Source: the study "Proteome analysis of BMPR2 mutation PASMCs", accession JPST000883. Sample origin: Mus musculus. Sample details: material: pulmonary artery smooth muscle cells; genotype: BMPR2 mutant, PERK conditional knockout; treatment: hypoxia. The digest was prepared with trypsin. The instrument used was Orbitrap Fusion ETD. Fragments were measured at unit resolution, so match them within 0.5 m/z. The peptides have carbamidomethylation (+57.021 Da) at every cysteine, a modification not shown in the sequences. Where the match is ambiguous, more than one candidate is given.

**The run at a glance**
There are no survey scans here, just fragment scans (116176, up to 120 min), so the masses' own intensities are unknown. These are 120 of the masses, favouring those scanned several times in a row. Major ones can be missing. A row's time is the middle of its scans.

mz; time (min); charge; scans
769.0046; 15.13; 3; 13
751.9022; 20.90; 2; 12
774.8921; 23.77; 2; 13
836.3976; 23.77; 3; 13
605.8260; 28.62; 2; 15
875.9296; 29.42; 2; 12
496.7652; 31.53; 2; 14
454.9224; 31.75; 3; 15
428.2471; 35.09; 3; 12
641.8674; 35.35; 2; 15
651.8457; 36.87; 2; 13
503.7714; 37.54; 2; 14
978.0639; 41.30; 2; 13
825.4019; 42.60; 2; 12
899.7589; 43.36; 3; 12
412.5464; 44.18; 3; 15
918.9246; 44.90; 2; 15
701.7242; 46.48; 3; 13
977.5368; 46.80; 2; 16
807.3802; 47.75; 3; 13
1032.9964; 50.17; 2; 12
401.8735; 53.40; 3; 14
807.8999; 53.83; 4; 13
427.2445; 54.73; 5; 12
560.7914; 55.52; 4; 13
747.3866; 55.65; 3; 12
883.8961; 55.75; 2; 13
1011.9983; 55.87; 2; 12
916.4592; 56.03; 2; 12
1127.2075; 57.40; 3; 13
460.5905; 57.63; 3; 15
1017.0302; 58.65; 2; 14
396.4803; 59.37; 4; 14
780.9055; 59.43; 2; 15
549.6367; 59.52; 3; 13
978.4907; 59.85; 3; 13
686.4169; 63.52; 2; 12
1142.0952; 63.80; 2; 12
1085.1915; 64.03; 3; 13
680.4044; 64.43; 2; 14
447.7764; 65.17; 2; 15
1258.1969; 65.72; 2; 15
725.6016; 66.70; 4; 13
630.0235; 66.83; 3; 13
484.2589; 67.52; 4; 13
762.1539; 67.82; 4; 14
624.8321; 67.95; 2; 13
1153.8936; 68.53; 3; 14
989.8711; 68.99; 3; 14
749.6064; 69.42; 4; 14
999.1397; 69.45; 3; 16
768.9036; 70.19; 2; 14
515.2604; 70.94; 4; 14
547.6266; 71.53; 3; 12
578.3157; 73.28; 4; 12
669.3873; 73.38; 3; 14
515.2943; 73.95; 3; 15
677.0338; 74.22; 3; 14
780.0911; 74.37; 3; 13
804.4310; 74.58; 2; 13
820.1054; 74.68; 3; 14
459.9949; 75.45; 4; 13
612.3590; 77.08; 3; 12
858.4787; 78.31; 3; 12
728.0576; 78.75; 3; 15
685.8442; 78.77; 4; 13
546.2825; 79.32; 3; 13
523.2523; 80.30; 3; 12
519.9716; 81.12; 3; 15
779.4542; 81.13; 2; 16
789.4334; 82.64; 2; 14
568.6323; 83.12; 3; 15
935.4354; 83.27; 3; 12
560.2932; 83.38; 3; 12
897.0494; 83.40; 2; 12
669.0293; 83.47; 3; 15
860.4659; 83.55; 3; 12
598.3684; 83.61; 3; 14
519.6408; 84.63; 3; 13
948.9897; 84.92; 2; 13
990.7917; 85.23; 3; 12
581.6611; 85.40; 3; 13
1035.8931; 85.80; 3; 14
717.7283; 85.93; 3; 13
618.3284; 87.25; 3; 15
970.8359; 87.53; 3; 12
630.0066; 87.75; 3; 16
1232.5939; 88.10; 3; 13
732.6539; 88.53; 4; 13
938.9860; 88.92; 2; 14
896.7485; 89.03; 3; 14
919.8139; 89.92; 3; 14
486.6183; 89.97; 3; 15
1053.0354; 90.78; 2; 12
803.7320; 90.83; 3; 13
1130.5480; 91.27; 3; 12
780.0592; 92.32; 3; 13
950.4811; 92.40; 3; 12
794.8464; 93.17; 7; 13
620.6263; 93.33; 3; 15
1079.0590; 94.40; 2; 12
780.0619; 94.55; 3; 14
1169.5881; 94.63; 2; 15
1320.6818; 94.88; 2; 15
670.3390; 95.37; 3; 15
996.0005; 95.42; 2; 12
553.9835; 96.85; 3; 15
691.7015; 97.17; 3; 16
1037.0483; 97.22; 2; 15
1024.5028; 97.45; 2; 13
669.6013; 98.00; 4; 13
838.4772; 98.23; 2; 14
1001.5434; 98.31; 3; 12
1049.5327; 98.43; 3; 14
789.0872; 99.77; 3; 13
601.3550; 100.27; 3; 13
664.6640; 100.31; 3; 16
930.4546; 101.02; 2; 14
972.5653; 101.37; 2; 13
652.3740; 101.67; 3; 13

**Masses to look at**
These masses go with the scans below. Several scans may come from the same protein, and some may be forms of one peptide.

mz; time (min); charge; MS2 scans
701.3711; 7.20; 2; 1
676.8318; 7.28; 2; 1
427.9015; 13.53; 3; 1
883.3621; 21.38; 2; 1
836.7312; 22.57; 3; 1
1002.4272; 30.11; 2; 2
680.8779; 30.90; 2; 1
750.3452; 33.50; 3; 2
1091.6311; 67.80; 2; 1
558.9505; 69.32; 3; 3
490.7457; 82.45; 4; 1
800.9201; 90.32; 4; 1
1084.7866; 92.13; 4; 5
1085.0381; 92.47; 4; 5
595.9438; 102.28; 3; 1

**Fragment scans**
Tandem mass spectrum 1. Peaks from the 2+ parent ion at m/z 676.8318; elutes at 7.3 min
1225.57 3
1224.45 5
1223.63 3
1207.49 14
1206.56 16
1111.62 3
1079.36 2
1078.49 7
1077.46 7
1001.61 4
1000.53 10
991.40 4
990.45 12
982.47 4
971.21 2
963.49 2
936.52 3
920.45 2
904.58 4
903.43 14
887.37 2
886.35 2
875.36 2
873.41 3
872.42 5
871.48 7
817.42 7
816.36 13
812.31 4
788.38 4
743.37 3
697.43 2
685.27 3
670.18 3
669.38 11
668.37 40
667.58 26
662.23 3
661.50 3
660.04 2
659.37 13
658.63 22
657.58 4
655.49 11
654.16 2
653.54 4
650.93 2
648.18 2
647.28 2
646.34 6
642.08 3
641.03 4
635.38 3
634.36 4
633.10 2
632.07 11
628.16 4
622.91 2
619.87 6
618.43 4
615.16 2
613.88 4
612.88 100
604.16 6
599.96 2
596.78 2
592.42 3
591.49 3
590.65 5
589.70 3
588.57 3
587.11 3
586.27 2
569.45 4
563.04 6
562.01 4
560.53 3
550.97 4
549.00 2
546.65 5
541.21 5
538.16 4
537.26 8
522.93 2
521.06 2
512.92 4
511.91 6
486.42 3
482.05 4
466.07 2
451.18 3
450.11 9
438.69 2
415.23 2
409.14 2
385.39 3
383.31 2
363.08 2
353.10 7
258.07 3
Assignment: RQQQQFSSSEK - high, 99%
Protein: Trimeric intracellular cation channel type B (Tmem38b, Q9DAV9)
Peak assignments: y4 (450.11); y5 (537.26); y7 (812.31); b4 (541.21); b6 (816.36); b7 (903.43); b8 (990.45); b9 (1077.46); b10 (1206.56); b7-17 (886.35); a6 (788.38); p-18^2 (667.58); y4 iso1 (451.18); b6 iso1 (817.42); b7 iso1 (904.58); b8 iso1 (991.40); b10 iso1 (1207.49)

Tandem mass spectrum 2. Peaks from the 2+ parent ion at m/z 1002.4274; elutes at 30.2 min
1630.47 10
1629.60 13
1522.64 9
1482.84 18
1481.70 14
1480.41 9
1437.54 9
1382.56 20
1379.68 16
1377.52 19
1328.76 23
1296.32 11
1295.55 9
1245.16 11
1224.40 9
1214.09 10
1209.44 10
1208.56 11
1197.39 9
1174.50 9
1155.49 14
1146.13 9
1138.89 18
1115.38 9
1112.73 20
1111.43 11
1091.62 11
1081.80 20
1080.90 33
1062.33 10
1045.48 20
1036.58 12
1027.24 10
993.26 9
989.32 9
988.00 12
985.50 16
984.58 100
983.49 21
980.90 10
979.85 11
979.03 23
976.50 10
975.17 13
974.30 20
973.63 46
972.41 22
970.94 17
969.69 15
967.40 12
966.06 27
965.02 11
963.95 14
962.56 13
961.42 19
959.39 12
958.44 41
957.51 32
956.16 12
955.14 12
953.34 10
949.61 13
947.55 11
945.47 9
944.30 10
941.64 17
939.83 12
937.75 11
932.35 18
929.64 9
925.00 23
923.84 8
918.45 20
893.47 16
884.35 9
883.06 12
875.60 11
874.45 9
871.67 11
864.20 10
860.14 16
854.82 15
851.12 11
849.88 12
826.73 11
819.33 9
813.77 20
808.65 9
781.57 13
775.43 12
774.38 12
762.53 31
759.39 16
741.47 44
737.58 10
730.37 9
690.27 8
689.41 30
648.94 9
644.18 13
Assignment: TCLSCSSSCTTDQVEIR - fairly high, 90%
Protein: Tumor necrosis factor receptor superfamily member 1B (Tnfrsf1b, P25119)
Peak assignments: y5 (644.18); y6 (759.39); y8 (961.42); y10 (1208.56); y11 (1295.55); y12 (1382.56); y14 (1629.60); y6-18 (741.47); y8 iso1 (962.56); y10 iso1 (1209.44); y14 iso1 (1630.47)

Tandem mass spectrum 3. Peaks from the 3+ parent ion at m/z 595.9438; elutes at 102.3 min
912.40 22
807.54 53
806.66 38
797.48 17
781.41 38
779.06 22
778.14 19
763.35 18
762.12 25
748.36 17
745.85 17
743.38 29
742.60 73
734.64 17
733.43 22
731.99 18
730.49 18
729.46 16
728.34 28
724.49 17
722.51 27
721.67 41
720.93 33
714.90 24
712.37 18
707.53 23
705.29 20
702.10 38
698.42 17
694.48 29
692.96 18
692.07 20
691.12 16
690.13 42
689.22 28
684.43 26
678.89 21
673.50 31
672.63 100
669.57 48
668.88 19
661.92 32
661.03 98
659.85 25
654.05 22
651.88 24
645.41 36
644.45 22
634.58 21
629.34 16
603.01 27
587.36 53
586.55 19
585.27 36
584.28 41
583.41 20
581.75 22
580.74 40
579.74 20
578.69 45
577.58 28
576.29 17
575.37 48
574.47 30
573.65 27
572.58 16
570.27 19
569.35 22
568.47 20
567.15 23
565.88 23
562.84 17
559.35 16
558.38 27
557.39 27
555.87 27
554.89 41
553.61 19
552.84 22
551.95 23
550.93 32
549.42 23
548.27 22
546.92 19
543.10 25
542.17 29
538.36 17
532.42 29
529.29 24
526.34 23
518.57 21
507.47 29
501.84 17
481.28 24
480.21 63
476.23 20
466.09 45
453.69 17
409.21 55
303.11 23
Assignment: [Acetyl]-MEYPWDDLTLAFSR - high, 99%
Protein: Trimeric intracellular cation channel type B (Tmem38b, Q9DAV9)
Peak assignments: y3 (409.21); y4 (480.21); y6 (694.48); y7 (807.54); y11^2 (661.03); y12^2 (742.60); b2 (303.11); b3 (466.09); b8^2 (546.92); b10^2 (654.05); b13^2 or y13^2 (806.66); y4 iso1 (481.28)

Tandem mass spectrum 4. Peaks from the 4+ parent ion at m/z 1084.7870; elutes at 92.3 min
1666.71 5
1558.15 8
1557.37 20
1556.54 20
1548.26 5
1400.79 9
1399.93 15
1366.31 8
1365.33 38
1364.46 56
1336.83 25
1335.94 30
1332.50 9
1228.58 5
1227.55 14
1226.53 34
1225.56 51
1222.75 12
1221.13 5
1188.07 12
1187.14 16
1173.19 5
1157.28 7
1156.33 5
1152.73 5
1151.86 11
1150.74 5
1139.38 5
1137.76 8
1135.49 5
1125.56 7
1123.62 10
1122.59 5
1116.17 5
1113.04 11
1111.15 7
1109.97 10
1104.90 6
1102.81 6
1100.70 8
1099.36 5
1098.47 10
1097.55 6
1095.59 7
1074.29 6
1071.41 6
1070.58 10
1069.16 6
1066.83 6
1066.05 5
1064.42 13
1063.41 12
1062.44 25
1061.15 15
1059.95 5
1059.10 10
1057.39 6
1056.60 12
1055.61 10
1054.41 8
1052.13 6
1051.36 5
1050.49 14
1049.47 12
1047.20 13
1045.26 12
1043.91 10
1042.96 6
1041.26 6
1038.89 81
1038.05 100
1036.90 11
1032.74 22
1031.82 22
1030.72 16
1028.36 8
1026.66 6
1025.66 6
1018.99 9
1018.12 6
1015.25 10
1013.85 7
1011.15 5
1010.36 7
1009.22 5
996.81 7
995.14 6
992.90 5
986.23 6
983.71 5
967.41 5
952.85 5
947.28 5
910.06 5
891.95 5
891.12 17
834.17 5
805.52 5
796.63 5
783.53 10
Assignment: KSDLFQDDLYPDTAGPEAALEAEEWFEGKNADPILISLK - fairly high, 90%
Protein: Coronin-1C (Coro1c, Q9WUM4)
Peak assignments: y7 (783.53); y18^2 (1030.72); y20^2 (1151.86); y21^2 (1187.14); y22^2 (1222.75); y24^2 (1335.94); y24^3 (891.12); y25^2 (1364.46); y26^2 (1399.93); y29^2 (1556.54); y29^3 (1038.05); b9 (1062.44); b10 (1225.56); b15 (1666.71); b19^2 (1018.12); b9 iso1 (1063.41); b10 iso1 (1226.53)

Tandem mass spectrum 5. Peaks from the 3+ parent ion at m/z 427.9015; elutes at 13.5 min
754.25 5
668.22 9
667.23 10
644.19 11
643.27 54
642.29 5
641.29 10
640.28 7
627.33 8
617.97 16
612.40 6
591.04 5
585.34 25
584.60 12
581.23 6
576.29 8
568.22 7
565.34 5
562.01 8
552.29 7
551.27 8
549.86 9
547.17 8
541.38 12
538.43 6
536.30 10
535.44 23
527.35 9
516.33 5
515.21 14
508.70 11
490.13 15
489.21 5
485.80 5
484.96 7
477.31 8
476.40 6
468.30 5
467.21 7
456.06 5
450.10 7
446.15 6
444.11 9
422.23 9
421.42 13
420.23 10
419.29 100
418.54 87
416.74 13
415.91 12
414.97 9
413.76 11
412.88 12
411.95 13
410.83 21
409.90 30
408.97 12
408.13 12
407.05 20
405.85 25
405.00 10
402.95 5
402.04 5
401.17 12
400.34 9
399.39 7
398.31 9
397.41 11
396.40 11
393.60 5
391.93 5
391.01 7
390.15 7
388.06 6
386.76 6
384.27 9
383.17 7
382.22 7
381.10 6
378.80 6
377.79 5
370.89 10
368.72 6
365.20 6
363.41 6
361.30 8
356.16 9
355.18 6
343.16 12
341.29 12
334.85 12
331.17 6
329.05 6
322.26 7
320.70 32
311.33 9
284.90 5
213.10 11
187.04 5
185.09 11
Assignment: unassigned

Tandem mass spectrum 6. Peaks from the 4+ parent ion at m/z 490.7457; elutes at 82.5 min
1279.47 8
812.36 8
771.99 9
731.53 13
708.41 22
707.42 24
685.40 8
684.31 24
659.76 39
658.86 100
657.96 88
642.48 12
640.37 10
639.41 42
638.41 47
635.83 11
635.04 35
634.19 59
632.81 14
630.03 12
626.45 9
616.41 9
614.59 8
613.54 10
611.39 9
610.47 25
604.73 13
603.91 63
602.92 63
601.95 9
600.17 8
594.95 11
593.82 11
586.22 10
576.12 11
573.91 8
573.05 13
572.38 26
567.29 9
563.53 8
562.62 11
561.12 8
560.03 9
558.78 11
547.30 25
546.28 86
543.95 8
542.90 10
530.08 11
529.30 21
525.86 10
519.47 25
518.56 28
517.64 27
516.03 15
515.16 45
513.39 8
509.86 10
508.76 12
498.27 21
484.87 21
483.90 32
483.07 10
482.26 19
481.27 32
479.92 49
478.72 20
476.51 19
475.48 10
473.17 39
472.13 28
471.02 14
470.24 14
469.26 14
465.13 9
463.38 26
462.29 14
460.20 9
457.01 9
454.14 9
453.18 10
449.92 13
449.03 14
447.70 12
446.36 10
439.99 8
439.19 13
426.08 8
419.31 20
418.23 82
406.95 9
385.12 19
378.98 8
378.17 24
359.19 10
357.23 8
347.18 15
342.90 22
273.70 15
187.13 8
Assignment: DTNGENIAESLVAEGLATR - fairly high, 90%
Protein: Staphylococcal nuclease domain-containing protein 1 (Snd1, Q78PY7)
Peak assignments: y3 (347.18); y4 (460.20); y10^2 (508.76); b9^2 (473.17); b13^2 (657.96)

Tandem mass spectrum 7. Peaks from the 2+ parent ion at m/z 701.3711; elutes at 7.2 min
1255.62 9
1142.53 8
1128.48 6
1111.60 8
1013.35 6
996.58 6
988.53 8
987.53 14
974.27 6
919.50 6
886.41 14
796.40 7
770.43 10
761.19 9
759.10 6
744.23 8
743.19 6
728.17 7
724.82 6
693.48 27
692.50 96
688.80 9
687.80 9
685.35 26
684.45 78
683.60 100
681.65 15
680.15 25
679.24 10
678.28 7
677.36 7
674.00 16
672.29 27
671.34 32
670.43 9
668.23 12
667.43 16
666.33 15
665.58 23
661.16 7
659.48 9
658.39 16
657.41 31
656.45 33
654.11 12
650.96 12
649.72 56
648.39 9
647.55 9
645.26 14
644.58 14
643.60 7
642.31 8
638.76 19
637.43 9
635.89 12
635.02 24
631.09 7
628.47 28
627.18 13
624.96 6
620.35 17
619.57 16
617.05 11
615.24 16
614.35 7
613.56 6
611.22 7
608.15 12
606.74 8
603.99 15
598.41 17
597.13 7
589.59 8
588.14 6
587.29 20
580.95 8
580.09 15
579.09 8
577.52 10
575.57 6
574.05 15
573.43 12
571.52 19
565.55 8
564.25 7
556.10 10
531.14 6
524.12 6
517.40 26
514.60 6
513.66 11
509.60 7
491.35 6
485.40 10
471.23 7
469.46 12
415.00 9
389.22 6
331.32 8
Assignment: LEGDNIQDKNKK - high, 99%
Protein: Staphylococcal nuclease domain-containing protein 1 (Snd1, Q78PY7)
Peak assignments: y3 (389.22); y4 (517.40); y8 (987.53); b4 (415.00); b6 (642.31); b7 (770.43); b9 (1013.35); b11 (1255.62); y10-17 (1142.53); b9-17 (996.58); p-18^2 (692.50); y8 iso1 (988.53)

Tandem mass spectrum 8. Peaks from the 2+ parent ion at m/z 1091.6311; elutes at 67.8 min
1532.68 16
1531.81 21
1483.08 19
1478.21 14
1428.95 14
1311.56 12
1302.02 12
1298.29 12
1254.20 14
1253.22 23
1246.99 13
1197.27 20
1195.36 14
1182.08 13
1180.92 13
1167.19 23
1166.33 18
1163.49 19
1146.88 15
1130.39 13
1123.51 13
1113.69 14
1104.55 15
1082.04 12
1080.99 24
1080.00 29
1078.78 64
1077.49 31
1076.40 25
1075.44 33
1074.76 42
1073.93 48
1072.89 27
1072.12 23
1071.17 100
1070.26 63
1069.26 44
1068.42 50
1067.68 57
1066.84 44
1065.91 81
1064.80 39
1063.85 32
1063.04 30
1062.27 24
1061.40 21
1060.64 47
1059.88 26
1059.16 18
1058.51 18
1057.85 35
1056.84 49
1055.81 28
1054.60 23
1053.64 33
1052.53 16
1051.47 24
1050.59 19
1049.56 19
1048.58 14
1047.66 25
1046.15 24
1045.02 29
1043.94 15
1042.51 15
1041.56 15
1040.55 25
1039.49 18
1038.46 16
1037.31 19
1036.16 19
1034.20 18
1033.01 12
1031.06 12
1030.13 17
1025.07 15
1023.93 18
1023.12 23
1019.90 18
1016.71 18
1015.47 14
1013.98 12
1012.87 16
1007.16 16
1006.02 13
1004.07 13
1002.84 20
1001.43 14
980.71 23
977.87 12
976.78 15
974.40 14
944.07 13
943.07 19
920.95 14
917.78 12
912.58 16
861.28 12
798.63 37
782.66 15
Assignment: no reliable match

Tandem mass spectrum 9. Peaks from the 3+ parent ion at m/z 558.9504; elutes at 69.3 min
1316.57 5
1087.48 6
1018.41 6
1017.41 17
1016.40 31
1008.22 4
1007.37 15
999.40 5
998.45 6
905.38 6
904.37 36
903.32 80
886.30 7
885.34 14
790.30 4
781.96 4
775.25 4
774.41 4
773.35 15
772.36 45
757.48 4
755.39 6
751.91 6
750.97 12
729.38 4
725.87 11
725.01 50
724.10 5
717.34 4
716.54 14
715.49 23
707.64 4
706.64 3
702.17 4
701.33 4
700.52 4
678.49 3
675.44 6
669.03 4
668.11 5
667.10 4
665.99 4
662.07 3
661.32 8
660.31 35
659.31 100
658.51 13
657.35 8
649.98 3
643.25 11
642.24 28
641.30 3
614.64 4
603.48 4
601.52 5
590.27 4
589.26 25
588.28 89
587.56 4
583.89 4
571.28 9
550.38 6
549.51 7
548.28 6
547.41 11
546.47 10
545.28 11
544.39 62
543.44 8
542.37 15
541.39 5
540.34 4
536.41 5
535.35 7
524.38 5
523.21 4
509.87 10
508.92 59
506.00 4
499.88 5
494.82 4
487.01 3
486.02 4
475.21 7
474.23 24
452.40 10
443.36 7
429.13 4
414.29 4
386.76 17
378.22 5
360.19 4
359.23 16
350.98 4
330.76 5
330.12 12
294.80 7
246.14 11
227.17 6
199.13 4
Assignment: LLDTVDDMLANDIAR - high, 99%
Protein: EH domain-containing protein 1 (Ehd1, Q9WVK4)
Peak assignments: y2 (246.14); y3 (359.23); y4 (474.23); y5 (588.28); y6 (659.31); y6^2 (330.12); y13^2 (725.01); b2 (227.17); b5 (542.37); b6 (657.35); b9 (1016.40); b9^2 (508.92); b10 (1087.48); b10^2 (544.39); b12 (1316.57); b13^2 (715.49); b14^2 (750.97); y5-17 (571.28); y6-18 (641.30); y6-17 (642.24); b8-18 (885.34); b9-18 (998.45); a2 (199.13); b7^2 or y7^2 (386.76); y8^2 or b8^2 (452.40); y12-18^2 or b12^2 (658.51); y7 or b7 (772.36); b8 or y8 (903.32); y3 iso1 (360.19); y4 iso1 (475.21); y5 iso1 (589.26); y6-17 iso1 (643.25); y6 iso1 (660.31); b8-18 iso1 (886.30); b9-18 iso1 (999.40); b9 iso1 (1017.41)

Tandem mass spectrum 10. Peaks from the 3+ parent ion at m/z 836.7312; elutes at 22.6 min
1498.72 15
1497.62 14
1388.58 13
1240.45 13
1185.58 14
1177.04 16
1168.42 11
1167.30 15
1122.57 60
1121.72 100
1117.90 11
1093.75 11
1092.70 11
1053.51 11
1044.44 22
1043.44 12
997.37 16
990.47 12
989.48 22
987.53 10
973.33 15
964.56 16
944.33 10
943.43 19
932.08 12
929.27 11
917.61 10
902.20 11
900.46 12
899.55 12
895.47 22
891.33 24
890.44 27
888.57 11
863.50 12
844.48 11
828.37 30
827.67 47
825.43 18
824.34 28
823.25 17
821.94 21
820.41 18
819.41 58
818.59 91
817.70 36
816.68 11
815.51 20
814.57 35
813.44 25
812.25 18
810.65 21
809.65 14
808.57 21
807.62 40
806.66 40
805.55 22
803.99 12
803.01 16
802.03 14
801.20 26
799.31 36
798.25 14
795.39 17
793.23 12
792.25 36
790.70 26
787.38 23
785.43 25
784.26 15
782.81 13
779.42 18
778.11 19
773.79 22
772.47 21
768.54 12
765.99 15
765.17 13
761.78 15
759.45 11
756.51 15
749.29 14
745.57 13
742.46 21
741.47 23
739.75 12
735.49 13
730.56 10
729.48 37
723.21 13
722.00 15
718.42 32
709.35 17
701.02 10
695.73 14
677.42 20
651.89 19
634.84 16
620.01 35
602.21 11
Assignment: not identified

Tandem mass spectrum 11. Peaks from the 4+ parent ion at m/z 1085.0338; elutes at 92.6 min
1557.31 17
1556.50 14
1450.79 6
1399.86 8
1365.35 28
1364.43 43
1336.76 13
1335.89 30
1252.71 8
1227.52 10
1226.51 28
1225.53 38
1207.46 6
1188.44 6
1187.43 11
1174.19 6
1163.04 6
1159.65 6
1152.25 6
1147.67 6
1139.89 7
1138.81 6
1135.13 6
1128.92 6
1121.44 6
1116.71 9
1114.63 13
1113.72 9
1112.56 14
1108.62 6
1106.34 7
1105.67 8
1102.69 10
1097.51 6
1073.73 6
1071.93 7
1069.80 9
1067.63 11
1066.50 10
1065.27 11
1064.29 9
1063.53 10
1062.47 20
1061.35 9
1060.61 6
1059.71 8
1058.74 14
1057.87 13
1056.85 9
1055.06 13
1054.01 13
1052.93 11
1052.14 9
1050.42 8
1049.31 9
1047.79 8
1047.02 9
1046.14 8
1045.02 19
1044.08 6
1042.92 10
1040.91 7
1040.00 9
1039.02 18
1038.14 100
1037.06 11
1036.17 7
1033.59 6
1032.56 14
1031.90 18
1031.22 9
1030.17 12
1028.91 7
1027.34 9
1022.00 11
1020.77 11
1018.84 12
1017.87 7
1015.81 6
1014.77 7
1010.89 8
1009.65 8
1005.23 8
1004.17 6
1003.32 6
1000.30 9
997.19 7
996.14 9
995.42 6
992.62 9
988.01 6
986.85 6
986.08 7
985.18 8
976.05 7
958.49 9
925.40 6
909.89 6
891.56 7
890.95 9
Assignment: unassigned

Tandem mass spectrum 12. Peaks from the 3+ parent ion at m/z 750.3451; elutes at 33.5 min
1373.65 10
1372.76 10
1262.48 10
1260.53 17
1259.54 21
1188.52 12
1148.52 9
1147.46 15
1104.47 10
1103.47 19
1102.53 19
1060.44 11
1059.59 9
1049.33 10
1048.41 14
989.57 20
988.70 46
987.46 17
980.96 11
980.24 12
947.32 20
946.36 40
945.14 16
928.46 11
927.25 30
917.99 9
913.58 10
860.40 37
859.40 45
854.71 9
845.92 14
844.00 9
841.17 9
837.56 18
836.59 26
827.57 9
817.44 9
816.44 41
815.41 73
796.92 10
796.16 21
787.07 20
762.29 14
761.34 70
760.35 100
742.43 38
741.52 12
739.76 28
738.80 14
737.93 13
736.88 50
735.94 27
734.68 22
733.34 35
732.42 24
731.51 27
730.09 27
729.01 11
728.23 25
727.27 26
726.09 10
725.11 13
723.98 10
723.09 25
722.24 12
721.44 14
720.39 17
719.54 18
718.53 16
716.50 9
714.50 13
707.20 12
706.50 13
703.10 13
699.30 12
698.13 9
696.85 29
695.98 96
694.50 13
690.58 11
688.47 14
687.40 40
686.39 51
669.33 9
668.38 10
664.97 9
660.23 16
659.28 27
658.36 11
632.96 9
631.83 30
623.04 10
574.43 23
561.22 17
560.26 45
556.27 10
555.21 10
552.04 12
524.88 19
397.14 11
Assignment: none found

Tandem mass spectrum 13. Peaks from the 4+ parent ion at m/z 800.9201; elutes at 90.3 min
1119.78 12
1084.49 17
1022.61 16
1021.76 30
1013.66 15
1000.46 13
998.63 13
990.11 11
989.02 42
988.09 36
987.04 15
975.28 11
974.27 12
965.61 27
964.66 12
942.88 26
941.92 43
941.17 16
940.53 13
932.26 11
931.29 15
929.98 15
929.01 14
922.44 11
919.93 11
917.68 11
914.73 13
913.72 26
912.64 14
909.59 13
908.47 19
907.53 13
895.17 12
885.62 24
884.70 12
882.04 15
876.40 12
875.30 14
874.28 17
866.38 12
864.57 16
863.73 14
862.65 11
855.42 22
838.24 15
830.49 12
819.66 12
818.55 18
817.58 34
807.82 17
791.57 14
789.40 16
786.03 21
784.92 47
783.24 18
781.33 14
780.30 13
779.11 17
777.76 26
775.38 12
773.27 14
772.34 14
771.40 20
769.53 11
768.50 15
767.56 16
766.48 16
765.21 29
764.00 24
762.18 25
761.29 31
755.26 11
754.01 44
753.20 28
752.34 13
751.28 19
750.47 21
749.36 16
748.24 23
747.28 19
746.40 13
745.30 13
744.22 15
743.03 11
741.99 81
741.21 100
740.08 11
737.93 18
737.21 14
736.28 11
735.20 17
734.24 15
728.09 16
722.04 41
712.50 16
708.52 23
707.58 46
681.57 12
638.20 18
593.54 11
Assignment: FMCAQLPNPVLDSISIIDTPGILSGEKQR picked at isotope +1 - high, 98%
Protein: EH domain-containing protein 1 (Ehd1, Q9WVK4)
Peak assignments: y7 (817.58); y10 (1084.49); y13^2 (707.58); y19^2 (1021.76); y21^2 (1119.78); b5 (638.20); y22^3 or b14-18^2 (784.92); y7 iso1 (818.55)

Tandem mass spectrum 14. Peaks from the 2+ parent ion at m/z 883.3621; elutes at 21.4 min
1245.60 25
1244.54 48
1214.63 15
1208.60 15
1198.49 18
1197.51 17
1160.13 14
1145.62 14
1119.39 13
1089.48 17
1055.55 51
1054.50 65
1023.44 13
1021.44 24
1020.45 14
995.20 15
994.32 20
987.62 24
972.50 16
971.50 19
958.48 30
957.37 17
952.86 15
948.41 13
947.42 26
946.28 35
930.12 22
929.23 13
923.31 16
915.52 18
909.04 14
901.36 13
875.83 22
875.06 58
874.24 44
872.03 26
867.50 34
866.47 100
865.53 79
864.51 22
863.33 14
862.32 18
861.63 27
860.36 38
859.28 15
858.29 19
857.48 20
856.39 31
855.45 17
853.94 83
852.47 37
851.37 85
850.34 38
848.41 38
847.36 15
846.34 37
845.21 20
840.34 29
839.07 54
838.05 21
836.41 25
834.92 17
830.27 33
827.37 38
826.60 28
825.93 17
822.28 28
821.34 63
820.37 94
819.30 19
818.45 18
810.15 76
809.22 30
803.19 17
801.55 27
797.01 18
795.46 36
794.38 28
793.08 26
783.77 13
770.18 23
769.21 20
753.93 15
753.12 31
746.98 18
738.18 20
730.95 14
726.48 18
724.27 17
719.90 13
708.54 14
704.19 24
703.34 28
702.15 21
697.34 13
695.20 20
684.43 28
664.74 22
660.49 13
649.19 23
Assignment: CNYNCPHPNEASFR - fairly high, 90%
Protein: CCN family member 1 (Ccn1, P18406)
Peak assignments: y7 (820.37); y8 (957.37); y9 (1054.50); y10 (1214.63); b6 (809.22); b7 (946.28); b5-17 (695.20); p-18^2 (874.24); y7 iso1 (821.34); b7 iso1 (947.42); y9 iso1 (1055.55)

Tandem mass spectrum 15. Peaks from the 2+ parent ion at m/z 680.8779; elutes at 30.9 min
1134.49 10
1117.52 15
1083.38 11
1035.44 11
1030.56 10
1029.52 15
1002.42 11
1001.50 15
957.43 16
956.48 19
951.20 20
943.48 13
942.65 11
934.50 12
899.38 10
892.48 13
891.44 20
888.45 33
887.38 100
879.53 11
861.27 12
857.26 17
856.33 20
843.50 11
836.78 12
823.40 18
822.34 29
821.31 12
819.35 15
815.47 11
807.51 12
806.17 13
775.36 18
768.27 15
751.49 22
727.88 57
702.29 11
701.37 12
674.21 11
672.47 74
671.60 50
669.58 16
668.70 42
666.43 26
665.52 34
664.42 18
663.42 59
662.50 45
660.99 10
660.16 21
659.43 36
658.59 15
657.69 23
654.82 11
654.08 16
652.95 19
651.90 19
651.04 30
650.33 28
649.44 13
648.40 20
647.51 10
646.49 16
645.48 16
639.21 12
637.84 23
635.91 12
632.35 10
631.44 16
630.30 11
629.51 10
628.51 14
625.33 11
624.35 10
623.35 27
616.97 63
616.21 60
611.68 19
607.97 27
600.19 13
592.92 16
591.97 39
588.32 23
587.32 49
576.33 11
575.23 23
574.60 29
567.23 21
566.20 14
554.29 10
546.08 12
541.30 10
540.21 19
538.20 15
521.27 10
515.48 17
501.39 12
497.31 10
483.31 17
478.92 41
Assignment: VLFNPLHAHGQK - high, 99%
Protein: CCN family member 1 (Ccn1, P18406)
Peak assignments: y5 (540.21); y8 (887.38); y9 (1001.50); b9 (1029.52); b5-17 (554.29); p-18^2 (671.60); y8 iso1 (888.45); y9 iso1 (1002.42); b9 iso1 (1030.56)

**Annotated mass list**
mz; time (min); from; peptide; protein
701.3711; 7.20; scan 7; LEGDNIQDKNKK; Snd1
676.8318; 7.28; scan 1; RQQQQFSSSEK; Tmem38b
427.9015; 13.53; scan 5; unlabelled; -
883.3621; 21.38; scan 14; CNYNCPHPNEASFR; Ccn1
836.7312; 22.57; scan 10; unlabelled; -
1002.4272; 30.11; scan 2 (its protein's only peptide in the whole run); TCLSCSSSCTTDQVEIR; Tnfrsf1b (rests on one peptide)
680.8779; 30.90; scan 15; VLFNPLHAHGQK; Ccn1
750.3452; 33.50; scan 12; unlabelled; -
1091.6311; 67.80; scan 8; unlabelled; -
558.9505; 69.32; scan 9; LLDTVDDMLANDIAR; Ehd1
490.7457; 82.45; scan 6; DTNGENIAESLVAEGLATR; Snd1
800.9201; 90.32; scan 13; FMCAQLPNPVLDSISIIDTPGILSGEKQR picked at isotope +1; Ehd1
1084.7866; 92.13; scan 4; KSDLFQDDLYPDTAGPEAALEAEEWFEGKNADPILISLK; Coro1c
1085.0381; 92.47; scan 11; unlabelled; -
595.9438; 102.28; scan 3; [Acetyl]-MEYPWDDLTLAFSR; Tmem38b

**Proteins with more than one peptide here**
- Scans 1 and 3: 2 peptides of Trimeric intracellular cation channel type B (Tmem38b, Q9DAV9). These scans cover residues 1-14 and 248-258 of its 292 residues.
- Scans 6 and 7: 2 peptides of Staphylococcal nuclease domain-containing protein 1 (Snd1, Q78PY7). These scans cover residues 117-135 and 378-389 of its 910 residues.
- Scans 9 and 13: 2 peptides of EH domain-containing protein 1 (Ehd1, Q9WVK4). These scans cover residues 136-164 and 378-392 of its 534 residues.
- Scans 14 and 15: 2 peptides of CCN family member 1 (Ccn1, P18406). These scans cover residues 215-226 and 353-366 of its 379 residues.